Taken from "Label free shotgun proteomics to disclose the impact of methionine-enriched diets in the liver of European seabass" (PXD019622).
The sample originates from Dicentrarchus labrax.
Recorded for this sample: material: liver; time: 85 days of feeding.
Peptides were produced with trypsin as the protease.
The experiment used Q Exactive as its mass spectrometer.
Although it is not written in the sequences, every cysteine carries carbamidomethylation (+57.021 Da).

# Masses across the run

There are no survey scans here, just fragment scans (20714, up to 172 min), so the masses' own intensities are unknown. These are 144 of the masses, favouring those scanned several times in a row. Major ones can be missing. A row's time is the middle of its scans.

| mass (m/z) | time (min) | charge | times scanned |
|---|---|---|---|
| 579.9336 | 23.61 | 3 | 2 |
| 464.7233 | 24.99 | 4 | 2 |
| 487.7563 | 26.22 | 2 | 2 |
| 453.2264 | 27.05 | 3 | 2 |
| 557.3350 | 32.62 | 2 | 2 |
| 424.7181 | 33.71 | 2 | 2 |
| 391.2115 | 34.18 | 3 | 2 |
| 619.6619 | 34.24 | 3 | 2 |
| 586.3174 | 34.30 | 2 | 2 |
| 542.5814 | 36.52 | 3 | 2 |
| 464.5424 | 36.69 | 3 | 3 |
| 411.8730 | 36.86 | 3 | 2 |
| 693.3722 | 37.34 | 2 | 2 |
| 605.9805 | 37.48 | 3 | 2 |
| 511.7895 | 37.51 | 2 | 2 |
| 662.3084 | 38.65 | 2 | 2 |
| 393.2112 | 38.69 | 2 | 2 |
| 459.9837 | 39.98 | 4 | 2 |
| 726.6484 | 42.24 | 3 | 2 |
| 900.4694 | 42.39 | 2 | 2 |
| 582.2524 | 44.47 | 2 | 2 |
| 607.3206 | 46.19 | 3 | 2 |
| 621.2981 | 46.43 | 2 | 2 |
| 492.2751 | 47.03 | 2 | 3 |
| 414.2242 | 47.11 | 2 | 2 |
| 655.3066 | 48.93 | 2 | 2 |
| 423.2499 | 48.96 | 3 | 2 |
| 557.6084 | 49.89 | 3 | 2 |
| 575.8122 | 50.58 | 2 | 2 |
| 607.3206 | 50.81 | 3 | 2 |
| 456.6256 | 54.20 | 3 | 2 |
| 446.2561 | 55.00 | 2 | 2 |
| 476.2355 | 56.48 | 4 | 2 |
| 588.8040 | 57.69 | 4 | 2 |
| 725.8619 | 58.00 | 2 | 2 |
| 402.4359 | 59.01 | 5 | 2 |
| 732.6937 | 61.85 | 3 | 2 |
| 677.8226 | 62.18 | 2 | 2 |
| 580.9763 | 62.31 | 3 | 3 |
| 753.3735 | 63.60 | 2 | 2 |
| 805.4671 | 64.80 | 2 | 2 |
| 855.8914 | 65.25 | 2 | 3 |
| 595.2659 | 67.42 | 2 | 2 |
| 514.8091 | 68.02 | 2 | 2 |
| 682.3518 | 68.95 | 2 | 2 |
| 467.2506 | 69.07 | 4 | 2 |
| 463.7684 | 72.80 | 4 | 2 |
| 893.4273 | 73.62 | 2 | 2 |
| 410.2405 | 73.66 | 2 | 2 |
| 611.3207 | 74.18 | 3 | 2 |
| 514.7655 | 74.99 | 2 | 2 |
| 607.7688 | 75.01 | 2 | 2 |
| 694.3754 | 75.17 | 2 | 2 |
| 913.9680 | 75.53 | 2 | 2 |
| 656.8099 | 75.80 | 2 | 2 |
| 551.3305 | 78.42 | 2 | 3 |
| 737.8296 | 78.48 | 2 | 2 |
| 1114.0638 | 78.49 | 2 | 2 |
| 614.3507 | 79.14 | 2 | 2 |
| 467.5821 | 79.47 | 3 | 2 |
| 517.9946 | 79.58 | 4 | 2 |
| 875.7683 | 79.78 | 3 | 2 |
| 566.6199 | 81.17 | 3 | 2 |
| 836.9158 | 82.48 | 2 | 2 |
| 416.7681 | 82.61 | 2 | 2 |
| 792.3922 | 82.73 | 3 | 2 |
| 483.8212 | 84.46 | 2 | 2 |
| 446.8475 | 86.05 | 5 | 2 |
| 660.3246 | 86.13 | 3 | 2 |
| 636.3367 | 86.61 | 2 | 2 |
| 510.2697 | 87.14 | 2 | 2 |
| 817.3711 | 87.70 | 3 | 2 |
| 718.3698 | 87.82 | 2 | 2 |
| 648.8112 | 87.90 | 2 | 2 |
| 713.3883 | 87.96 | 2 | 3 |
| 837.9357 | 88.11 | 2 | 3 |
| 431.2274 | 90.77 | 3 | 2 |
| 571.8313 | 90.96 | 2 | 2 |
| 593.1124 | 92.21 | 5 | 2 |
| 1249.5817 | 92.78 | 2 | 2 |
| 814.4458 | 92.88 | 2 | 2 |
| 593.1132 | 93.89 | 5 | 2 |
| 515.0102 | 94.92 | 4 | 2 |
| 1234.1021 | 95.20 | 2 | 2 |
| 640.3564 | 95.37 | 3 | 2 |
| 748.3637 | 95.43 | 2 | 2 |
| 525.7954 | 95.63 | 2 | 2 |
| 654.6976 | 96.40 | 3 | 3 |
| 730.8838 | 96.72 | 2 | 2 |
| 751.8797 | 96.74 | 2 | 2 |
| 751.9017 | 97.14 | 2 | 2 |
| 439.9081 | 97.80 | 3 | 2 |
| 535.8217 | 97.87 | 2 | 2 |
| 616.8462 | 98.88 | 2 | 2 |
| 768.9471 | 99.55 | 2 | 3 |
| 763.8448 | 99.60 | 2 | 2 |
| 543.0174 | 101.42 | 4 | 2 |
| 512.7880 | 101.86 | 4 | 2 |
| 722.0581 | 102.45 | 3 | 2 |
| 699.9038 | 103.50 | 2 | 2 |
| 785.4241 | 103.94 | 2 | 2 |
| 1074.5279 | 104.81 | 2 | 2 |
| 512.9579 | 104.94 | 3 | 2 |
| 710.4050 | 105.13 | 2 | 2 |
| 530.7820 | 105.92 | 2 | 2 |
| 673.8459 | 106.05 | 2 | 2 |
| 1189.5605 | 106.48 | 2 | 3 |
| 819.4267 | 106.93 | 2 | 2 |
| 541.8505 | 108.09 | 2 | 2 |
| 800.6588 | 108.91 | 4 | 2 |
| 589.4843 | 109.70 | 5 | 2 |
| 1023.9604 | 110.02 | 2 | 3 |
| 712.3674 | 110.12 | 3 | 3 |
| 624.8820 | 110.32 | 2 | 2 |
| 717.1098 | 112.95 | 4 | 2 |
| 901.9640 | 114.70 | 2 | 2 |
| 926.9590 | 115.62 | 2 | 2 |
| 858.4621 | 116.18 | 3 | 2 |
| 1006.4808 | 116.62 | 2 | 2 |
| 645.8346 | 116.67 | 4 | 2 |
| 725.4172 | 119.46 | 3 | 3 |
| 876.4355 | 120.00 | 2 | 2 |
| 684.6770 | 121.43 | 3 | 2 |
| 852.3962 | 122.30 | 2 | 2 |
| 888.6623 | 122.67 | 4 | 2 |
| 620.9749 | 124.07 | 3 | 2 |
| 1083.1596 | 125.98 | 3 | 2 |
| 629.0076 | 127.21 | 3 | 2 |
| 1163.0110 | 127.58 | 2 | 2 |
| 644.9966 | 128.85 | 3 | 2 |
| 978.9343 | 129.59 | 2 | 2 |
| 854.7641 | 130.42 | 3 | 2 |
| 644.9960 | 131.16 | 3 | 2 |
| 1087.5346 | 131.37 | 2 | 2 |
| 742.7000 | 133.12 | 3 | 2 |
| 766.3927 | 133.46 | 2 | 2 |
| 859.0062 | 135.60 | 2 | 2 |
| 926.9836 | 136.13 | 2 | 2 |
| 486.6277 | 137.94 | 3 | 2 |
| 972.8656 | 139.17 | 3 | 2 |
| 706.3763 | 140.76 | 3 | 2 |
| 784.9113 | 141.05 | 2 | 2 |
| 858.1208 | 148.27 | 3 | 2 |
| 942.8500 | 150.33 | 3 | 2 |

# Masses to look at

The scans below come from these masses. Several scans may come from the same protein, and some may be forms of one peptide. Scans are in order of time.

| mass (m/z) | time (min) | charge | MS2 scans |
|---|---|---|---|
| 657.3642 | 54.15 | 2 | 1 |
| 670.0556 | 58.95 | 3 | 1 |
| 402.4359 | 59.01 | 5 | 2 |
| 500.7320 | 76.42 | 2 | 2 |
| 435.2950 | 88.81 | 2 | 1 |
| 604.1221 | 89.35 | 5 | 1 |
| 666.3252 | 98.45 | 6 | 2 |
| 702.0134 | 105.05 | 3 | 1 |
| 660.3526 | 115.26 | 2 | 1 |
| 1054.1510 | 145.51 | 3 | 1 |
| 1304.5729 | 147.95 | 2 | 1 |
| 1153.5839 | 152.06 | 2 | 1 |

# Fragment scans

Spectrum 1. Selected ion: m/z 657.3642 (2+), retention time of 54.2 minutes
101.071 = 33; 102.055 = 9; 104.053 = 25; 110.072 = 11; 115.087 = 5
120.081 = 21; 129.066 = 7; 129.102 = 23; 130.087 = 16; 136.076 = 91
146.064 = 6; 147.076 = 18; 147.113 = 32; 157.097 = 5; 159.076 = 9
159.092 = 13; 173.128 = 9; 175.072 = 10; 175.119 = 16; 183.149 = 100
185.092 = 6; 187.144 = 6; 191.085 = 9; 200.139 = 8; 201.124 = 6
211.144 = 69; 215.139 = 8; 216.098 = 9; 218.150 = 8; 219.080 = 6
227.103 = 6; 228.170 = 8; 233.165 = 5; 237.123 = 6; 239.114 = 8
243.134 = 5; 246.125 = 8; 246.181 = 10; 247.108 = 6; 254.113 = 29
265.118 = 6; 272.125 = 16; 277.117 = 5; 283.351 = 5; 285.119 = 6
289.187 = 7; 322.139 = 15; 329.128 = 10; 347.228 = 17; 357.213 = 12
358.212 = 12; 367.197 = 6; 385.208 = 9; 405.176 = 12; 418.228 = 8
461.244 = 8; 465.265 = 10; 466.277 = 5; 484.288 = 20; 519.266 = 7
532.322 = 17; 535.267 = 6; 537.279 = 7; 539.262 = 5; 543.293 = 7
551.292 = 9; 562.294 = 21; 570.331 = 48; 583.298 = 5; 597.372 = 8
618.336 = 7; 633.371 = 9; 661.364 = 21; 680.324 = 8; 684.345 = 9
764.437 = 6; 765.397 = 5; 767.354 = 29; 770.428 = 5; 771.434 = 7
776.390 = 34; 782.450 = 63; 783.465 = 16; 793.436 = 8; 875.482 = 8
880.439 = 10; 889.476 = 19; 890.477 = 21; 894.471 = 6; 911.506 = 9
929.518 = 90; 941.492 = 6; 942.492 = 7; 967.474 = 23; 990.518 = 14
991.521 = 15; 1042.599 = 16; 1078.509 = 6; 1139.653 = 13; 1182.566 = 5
Peaks accounted for:
147.113  y1
246.181  y2
347.228  y3
484.288  y4
597.372  y5
782.450  y7
929.518  y8
465.265  y8^2
1042.599  y9
1139.653  y10
570.331  y10^2
175.072  b2
272.125  b3
385.208  b4
129.102  y1-H2O
130.087  y1-NH3
228.170  y2-H2O
466.277  y4-H2O
764.437  y7-H2O
911.506  y8-H2O
254.113  b3-H2O
367.197  b4-H2O
147.076  a2
357.213  a4
358.212  internal-PLF
543.293  internal-PLFGQ
101.071  Imm-Q
110.072  Imm-H
120.081  Imm-F
Proposed peptide: SSPLFGQLHTVK
Assignment confidence: almost certain

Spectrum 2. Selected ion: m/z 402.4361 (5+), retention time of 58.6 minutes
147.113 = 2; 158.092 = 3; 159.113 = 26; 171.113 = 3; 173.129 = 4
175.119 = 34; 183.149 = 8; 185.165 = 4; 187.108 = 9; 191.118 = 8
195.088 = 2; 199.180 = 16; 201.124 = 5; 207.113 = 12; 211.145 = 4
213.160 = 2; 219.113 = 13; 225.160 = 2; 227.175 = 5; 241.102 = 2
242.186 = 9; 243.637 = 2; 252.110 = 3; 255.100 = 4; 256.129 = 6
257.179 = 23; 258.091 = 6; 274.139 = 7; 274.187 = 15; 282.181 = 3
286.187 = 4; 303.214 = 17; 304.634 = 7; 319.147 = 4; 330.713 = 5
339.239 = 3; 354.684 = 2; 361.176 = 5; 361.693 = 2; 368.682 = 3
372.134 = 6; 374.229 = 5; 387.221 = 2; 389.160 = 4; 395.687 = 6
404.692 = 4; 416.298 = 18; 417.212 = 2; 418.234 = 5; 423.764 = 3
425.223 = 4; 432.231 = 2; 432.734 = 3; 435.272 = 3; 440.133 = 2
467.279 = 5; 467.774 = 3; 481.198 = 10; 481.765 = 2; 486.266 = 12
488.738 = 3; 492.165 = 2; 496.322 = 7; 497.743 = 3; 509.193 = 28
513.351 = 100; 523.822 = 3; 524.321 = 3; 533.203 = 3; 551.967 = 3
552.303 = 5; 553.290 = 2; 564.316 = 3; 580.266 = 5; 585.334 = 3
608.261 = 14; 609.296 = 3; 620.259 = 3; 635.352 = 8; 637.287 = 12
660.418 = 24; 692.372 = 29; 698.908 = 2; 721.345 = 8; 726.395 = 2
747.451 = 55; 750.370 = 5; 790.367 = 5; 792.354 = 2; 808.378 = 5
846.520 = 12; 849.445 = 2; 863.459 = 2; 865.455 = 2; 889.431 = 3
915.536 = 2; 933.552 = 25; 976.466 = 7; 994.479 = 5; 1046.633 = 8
Peaks accounted for:
175.119  y1
303.214  y2
416.298  y3
513.351  y4
257.179  y4^2
660.418  y5
330.713  y5^2
747.451  y6
374.229  y6^2
846.520  y7
423.764  y7^2
933.552  y8
467.279  y8^2
1046.633  y9
523.822  y9^2
698.908  y12^2
551.967  y14^3
227.175  b2
726.395  b6
863.459  b7
432.231  b7^2
481.765  b8^2
158.092  y1-NH3
286.187  y2-NH3
496.322  y4-NH3
915.536  y8-H2O
199.180  a2
159.113  internal-SV-CO
173.129  internal-LS-CO
183.149  internal-PI-CO
185.165  internal-VL-CO
187.108  internal-SV
201.124  internal-LS
211.145  internal-PI
213.160  internal-VL
242.186  internal-IK
252.110  internal-NH
256.129  internal-SVS-H2O
258.091  internal-PC
274.139  internal-SVS
339.239  internal-IKP
372.134  internal-PCN
387.221  internal-LSVS
509.193  internal-PCNH
608.261  internal-PCNHV
721.345  internal-PCNHVL
524.321  y9^2 13C
552.303  y14^3 13C
Proposed peptide: IIKPCNHVLSVSFPIKR
Assignment confidence: almost certain

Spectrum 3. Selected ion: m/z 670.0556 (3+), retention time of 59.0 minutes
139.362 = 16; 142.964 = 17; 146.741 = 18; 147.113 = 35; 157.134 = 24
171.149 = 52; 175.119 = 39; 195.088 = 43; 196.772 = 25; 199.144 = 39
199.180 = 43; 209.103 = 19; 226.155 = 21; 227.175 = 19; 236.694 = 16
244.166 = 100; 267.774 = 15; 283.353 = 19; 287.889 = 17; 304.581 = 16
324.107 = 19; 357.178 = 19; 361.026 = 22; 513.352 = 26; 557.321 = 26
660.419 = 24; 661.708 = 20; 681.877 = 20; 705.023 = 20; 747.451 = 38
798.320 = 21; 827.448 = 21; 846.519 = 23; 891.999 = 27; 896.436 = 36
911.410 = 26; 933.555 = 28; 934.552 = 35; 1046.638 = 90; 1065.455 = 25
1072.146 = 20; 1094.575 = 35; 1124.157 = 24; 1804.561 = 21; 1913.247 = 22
Same neutral mass as scan 2, at another charge and at about the same time. Shared peaks include scan 2's b2, y1, y4, y5, y6, y7, y8 and y9.
Peaks accounted for:
175.119  y1
513.352  y4
660.419  y5
747.451  y6
846.519  y7
933.555  y8
1046.638  y9
827.448  y14^2
227.175  b2
199.180  a2
Proposed peptide: IIKPCNHVLSVSFPIKR
Assignment confidence: almost certain

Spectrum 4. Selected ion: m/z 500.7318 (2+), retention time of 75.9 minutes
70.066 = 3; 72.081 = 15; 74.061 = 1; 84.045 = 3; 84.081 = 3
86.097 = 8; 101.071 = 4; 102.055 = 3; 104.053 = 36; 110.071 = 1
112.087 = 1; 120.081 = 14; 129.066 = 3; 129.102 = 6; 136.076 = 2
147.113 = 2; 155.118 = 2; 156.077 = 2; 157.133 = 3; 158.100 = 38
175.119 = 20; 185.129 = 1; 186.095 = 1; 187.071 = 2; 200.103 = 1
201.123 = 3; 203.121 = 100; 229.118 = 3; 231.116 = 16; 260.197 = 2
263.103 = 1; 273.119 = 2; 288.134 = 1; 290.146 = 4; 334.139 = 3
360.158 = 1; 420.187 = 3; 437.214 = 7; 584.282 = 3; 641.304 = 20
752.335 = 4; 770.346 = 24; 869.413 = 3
Peaks accounted for:
175.119  y1
290.146  y2
437.214  y3
584.282  y4
641.304  y5
770.346  y6
869.413  y7
231.116  b2
360.158  b3
273.119  y2-NH3
420.187  y3-NH3
752.335  y6-H2O
203.121  a2
187.071  internal-EG
201.123  internal-VE-CO
229.118  internal-VE
263.103  internal-FD
334.139  internal-EGF
72.081  Imm-V
84.045  Imm-E-H2O
102.055  Imm-E
104.053  Imm-M
112.087  Imm-R-NH3
120.081  Imm-F
Proposed peptide: MVEGFFDR
Assignment confidence: almost certain

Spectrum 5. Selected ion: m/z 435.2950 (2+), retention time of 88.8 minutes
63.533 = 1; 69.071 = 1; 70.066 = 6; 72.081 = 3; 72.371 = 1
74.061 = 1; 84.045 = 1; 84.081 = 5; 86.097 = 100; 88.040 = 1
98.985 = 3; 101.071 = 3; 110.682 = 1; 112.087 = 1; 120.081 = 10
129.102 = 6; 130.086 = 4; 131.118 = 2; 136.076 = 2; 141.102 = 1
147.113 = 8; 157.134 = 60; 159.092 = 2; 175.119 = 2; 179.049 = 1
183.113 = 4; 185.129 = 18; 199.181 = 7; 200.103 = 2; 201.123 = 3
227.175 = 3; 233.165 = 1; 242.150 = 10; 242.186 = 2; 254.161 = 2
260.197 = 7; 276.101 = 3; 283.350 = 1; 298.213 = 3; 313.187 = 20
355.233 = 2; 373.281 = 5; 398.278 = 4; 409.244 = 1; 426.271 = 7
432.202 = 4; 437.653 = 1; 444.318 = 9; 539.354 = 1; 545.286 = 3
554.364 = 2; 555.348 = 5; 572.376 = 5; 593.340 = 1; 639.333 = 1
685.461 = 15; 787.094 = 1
Peaks accounted for:
147.113  y1
260.197  y2
444.318  y4
572.376  y5
685.461  y6
185.129  b2
298.213  b3
426.271  b4
539.354  b5
129.102  y1-H2O
130.086  y1-NH3
242.186  y2-H2O
555.348  y5-NH3
409.244  b4-NH3
157.134  a2
398.278  a4
242.150  internal-LQ
313.187  internal-ALQ
355.233  internal-LQL
84.045  Imm-Q-NH3
84.081  Imm-K-NH3
86.097  Imm-L/I
101.071  Imm-Q
Proposed peptide: LALQLALK
Assignment confidence: almost certain

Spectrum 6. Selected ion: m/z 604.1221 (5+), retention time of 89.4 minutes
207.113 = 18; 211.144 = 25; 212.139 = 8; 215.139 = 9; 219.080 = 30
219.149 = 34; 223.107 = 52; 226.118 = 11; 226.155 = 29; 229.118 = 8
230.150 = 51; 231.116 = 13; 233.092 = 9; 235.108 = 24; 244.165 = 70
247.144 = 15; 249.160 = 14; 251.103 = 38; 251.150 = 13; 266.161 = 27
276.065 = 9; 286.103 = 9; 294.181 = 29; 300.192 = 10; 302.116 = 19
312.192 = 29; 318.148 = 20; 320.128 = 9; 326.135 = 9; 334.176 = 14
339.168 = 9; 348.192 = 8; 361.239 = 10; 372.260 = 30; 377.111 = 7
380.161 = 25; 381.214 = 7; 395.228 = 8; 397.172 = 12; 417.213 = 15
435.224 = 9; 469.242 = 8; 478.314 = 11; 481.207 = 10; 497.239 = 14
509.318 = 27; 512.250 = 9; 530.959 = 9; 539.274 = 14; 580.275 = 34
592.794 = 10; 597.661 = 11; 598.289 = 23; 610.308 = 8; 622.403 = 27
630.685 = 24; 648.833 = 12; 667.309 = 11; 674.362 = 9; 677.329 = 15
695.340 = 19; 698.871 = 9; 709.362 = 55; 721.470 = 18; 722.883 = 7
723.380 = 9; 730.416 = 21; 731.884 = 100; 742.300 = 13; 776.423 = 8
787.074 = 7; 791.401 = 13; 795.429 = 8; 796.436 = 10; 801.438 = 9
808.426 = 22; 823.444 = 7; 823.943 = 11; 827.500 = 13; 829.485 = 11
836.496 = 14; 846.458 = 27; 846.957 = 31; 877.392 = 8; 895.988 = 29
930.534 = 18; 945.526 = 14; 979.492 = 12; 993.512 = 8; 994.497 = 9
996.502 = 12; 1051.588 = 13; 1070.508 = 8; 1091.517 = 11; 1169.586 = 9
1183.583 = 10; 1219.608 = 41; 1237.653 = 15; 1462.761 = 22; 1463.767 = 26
Peaks accounted for:
244.165  y2
372.260  y3
509.318  y4
622.403  y5
721.470  y6
361.239  y6^2
836.496  y7
1051.588  y9
1237.653  y11
1462.761  y13
731.884  y13^2
530.959  y14^3
846.458  y15^2
895.988  y16^2
597.661  y16^3
945.526  y17^2
630.685  y17^3
674.362  y18^3
251.103  b2
497.239  b4
598.289  b5
695.340  b6
808.426  b7
996.502  b9
226.155  y2-H2O
722.883  y13-H2O^2
233.092  b2-H2O
380.161  b3-H2O
580.275  b5-H2O
677.329  b6-H2O
223.107  a2
469.242  a4
207.113  internal-SF-CO
211.144  internal-PL
212.139  internal-TK-H2O
215.139  internal-LT
219.080  internal-SM
219.149  internal-FV-CO
226.118  internal-PQ
230.150  internal-TK
231.116  internal-MV
235.108  internal-SF
247.144  internal-FV
251.150  internal-LH
266.161  internal-HK
294.181  internal-TPL-H2O
300.192  internal-VVT
302.116  internal-TSM-H2O
312.192  internal-TPL
318.148  internal-SMV
320.128  internal-TSM
334.176  internal-SFV
348.192  internal-FVT
417.213  internal-SMVV
435.224  internal-SFVT
478.314  internal-VLHK
723.380  y13-H2O^2 13C
846.957  y15^2 13C
1463.767  y13 13C
Proposed peptide: YSFVTPLTSMVVTKPQGENTDVLHKPK
Assignment confidence: almost certain

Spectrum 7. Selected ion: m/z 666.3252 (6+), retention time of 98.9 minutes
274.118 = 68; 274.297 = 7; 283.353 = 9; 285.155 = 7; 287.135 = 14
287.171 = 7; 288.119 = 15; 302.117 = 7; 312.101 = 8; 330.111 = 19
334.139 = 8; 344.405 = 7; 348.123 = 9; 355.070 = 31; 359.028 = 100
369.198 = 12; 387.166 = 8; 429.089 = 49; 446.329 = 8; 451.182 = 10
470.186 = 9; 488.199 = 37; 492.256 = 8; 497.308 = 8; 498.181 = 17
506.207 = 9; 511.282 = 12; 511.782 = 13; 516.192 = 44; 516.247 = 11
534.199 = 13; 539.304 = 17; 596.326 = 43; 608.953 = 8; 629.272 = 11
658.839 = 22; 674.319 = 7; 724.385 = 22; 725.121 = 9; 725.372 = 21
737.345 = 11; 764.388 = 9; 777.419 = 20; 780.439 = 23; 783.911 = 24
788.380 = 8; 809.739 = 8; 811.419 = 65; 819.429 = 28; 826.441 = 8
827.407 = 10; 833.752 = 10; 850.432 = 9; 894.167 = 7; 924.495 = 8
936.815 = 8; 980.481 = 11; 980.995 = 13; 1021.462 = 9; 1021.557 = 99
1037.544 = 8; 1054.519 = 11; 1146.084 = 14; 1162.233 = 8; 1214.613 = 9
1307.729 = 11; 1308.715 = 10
Peaks accounted for:
369.198  y3
539.304  y5
596.326  y6
724.385  y7
811.419  y8
924.495  y9
1021.557  y10
511.282  y10^2
1307.729  y13
783.911  y15^2
819.429  y16^2
980.481  y19^2
348.123  b3
534.199  b4
330.111  b3-H2O
516.192  b4-H2O
629.272  b5-H2O
506.207  a4
287.135  internal-ANT
287.171  internal-TGK
288.119  internal-ADT
451.182  internal-ADTY
511.782  y10^2 13C
Proposed peptide: EMSWIADTYANTIAHTDINAHACVTGKPISQGGIHGR
Assignment confidence: highly likely

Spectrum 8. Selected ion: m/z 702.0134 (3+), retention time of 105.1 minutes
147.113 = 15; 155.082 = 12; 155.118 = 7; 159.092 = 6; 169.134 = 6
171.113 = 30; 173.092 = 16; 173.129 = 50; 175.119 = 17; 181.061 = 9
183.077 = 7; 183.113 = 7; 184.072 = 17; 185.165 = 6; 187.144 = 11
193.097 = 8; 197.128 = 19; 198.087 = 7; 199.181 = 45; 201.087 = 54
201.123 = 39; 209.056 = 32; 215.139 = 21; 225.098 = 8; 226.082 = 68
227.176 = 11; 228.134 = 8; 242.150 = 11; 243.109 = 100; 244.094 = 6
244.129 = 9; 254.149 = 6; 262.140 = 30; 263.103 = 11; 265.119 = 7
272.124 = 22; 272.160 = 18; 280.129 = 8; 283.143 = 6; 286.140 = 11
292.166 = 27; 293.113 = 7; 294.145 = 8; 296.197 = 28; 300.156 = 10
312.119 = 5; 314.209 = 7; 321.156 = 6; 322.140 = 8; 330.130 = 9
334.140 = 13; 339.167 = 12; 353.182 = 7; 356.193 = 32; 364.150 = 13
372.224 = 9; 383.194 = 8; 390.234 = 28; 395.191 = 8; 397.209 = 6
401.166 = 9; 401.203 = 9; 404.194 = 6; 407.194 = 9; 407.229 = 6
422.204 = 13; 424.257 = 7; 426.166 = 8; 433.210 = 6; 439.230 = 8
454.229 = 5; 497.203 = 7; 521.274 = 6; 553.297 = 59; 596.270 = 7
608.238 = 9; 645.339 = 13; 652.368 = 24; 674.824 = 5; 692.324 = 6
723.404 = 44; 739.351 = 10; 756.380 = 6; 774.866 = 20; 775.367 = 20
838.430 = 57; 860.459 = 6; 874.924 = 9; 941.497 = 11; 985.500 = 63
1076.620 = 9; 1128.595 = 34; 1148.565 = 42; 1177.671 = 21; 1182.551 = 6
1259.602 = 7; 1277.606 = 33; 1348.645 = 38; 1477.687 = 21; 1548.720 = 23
Peaks accounted for:
147.113  y1
262.140  y2
390.234  y3
553.297  y4
652.368  y5
723.404  y6
838.430  y7
985.500  y8
1148.565  y9
1277.606  y10
1348.645  y11
674.824  y11^2
1477.687  y12
739.351  y12^2
1548.720  y13
774.866  y13^2
874.924  y15^2
243.109  b2
356.193  b3
244.129  y2-H2O
372.224  y3-H2O
1259.602  y10-H2O
225.098  b2-H2O
226.082  b2-NH3
339.167  b3-NH3
439.230  b4-H2O
171.113  internal-VA
173.092  internal-AE-CO
173.129  internal-TV-CO
183.077  internal-AE-H2O
183.113  internal-TV-H2O
187.144  internal-LT-CO
197.128  internal-LT-H2O
201.087  internal-AE
201.123  internal-TV
215.139  internal-LT
242.150  internal-QL
254.149  internal-TVA-H2O
263.103  internal-FD
265.119  internal-EY-CO
272.124  internal-AEA
272.160  internal-TVA
286.140  internal-DAV
292.166  internal-YK
293.113  internal-EY
296.197  internal-LTV-H2O
300.156  internal-VAE
312.119  internal-EAE-H2O
314.209  internal-LTV
330.130  internal-EAE
334.140  internal-FDA
364.150  internal-AEY
401.166  internal-AEAE
401.203  internal-TVAE
407.194  internal-YKD
426.166  internal-YFD
433.210  internal-FDAV
497.203  internal-YFDA
775.367  y13^2 13C
Proposed peptide: NQLTVAEAEYFDAVYKDK
Assignment confidence: almost certain

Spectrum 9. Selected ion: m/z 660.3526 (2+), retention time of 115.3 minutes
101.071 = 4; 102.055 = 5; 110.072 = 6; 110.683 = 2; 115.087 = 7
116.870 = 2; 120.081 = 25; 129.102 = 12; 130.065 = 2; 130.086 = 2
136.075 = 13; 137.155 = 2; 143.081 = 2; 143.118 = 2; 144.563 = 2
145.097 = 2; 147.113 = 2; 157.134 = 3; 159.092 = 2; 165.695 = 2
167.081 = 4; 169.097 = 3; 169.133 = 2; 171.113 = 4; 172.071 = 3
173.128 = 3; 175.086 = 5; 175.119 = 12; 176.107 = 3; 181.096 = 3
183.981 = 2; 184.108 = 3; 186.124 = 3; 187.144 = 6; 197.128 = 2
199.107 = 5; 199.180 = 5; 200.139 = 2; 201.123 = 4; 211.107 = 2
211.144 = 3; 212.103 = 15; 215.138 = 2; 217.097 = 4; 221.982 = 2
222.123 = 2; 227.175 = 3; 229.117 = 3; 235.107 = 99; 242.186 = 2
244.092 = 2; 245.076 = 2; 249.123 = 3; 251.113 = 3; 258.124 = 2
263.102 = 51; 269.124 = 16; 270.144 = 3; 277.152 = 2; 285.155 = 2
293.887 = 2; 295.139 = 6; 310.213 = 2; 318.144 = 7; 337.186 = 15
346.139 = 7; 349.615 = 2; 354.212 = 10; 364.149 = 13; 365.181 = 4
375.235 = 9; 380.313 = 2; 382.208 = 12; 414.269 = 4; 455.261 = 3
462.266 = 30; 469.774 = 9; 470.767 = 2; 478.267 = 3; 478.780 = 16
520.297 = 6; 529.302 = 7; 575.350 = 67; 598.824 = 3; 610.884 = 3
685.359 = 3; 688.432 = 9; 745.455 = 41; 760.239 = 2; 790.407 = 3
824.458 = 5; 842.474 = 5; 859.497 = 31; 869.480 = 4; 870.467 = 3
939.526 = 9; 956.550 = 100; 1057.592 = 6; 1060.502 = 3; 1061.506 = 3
Peaks accounted for:
175.119  y1
375.235  y3
462.266  y4
575.350  y5
688.432  y6
745.455  y7
859.497  y8
956.550  y9
478.780  y9^2
1057.592  y10
529.302  y10^2
263.102  b2
364.149  b3
842.474  y8-NH3
939.526  y9-NH3
469.774  y9-H2O^2
520.297  y10-H2O^2
346.139  b3-H2O
235.107  a2
143.118  internal-GI-CO
171.113  internal-GI
172.071  internal-NG
173.128  internal-IS-CO
181.096  internal-TP-H2O
184.108  internal-PN-CO
199.107  internal-TP
199.180  internal-II-CO
201.123  internal-IS
212.103  internal-PN
227.175  internal-II
249.123  internal-FT
269.124  internal-PNG
285.155  internal-NGI
382.208  internal-PNGI
120.081  Imm-F
Proposed peptide: DFTPNGIISSIR
Assignment confidence: almost certain

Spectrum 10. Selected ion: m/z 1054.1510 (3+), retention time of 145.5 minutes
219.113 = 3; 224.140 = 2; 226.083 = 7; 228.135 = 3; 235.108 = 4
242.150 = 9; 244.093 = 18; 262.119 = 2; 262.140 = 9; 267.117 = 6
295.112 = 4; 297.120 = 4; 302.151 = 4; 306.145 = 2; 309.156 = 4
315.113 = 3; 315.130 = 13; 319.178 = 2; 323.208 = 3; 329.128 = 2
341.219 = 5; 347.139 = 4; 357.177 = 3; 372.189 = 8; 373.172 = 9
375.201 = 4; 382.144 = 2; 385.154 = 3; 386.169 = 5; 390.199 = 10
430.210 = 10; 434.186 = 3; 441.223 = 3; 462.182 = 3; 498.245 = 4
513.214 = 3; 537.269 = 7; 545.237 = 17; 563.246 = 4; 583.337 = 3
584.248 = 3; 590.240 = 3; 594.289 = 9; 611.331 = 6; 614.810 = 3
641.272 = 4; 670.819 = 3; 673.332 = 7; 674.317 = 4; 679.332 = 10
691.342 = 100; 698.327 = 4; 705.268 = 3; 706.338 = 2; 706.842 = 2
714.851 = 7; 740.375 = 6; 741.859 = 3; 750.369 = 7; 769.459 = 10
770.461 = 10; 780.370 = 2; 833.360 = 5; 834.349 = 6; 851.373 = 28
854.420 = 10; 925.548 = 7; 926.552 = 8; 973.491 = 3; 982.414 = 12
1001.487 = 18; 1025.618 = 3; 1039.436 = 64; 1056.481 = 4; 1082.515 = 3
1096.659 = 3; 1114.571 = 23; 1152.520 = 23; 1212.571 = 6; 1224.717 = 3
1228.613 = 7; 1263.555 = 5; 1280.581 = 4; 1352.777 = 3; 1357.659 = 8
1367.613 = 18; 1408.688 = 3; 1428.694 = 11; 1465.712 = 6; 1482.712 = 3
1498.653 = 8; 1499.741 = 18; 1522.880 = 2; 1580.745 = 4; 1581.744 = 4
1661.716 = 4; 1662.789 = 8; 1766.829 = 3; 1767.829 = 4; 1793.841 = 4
Peaks accounted for:
262.140  y2
390.199  y3
537.269  y4
594.289  y5
691.342  y6
851.373  y7
982.414  y8
1039.436  y9
1152.520  y10
1280.581  y11
1367.613  y12
1498.653  y13
1661.716  y14
441.223  b4
498.245  b5
611.331  b6
740.375  b7
854.420  b8
1001.487  b9
1114.571  b10
1228.613  b11
614.810  b11^2
1357.659  b12
679.332  b12^2
1428.694  b13
714.851  b13^2
1499.741  b14
750.369  b14^2
1662.789  b15
1793.841  b16
372.189  y3-H2O
373.172  y3-NH3
673.332  y6-H2O
674.317  y6-NH3
833.360  y7-H2O
834.349  y7-NH3
1263.555  y11-NH3
670.819  b12-NH3^2
706.338  b13-NH3^2
1482.712  b14-NH3
741.859  b14-NH3^2
583.337  a6
973.491  a9
226.083  internal-EN-H2O
228.135  internal-IN
235.108  internal-AY
242.150  internal-QL
244.093  internal-EN
262.119  internal-NF
267.117  internal-YM-CO
295.112  internal-YM
297.120  internal-NEA-H2O
302.151  internal-PGF
306.145  internal-AAY
315.113  internal-CPG
315.130  internal-NEA
329.128  internal-MSQ-H2O
347.139  internal-MSQ
357.177  internal-IEN
375.201  internal-NFI
382.144  internal-YMS
386.169  internal-NEAA
430.210  internal-QLGM
462.182  internal-LGMC
545.237  internal-PGFQD
706.842  b13-NH3^2 13C
Proposed peptide: GVFHGIENFINEAAYMSQLGMCPGFQDK
Assignment confidence: almost certain

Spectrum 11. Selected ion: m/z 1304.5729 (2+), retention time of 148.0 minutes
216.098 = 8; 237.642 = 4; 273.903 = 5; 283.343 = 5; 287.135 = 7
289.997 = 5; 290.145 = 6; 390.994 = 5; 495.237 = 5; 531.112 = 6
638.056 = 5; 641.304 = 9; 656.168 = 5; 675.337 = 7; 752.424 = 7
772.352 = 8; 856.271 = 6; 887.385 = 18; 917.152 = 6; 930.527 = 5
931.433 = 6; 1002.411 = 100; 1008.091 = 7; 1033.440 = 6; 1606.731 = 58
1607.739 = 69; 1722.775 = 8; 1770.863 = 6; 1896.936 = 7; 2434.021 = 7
Peaks accounted for:
290.145  y2
641.304  y5
1606.731  y13
216.098  b2
287.135  b3
772.352  b7
887.385  b8
1002.411  b9
2434.021  b21
1607.739  y13 13C
Proposed peptide: SQAVDRDDDPNFFTMVEGFFDR
Assignment confidence: highly likely

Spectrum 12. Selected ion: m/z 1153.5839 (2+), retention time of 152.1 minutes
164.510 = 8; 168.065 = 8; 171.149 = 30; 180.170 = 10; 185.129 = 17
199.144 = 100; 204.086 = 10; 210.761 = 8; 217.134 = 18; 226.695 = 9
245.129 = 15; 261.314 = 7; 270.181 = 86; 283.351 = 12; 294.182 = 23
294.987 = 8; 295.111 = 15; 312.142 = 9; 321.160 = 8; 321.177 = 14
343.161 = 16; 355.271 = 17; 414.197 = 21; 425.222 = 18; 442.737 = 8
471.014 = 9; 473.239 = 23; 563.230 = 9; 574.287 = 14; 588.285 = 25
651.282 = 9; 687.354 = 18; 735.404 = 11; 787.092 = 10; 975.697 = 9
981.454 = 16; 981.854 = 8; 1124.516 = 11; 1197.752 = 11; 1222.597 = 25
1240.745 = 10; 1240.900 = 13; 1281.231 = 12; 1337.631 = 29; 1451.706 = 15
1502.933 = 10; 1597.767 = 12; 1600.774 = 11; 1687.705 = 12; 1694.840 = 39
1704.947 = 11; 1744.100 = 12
Peaks accounted for:
294.182  y2
425.222  y3
588.285  y4
687.354  y5
981.454  y7
1222.597  y9
1337.631  y10
1597.767  y12
1694.840  y13
199.144  b2
270.181  b3
171.149  a2
185.129  internal-AI
217.134  internal-PF-CO
245.129  internal-PF
295.111  internal-YM
343.161  internal-IND
414.197  internal-AIND
473.239  internal-DPFI
Proposed peptide: VVAINDPFIDLQYMVYMFK
Assignment confidence: almost certain

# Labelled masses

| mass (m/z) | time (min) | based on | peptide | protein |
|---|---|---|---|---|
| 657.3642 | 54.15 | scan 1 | SSPLFGQLHTVK | marc1 |
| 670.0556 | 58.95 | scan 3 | IIKPCNHVLSVSFPIKR | glud1b |
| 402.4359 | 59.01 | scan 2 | IIKPCNHVLSVSFPIKR | glud1b |
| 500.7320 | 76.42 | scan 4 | MVEGFFDR | glud1b |
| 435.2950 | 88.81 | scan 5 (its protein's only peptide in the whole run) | LALQLALK | Obscurin (A0A8C4IVH4) (rests on one peptide) |
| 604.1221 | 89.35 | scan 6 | YSFVTPLTSMVVTKPQGENTDVLHKPK | Inter-alpha-trypsin inhibitor heavy chain 3b, tandem duplicate 1 (A0A8P4KPX1) |
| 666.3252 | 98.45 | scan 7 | EMSWIADTYANTIAHTDINAHACVTGKPISQGGIHGR | glud1b |
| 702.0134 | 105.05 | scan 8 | NQLTVAEAEYFDAVYKDK | Sulfotransferase (A0A8C4HRN8) |
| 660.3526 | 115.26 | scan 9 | DFTPNGIISSIR | atp5mf |
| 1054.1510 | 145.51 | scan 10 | GVFHGIENFINEAAYMSQLGMCPGFQDK | a variant or close relative of glud1b |
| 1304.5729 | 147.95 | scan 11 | SQAVDRDDDPNFFTMVEGFFDR | a variant or close relative of glud1b |
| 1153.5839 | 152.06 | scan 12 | VVAINDPFIDLQYMVYMFK | gapdhs |

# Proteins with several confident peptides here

- Scans 2, 3, 4, 7, 10 and 11: 5 peptides of glutamate dehydrogenase [NAD(P)(+)] (glud1b, A0A8C4IDJ8) or of its close relatives.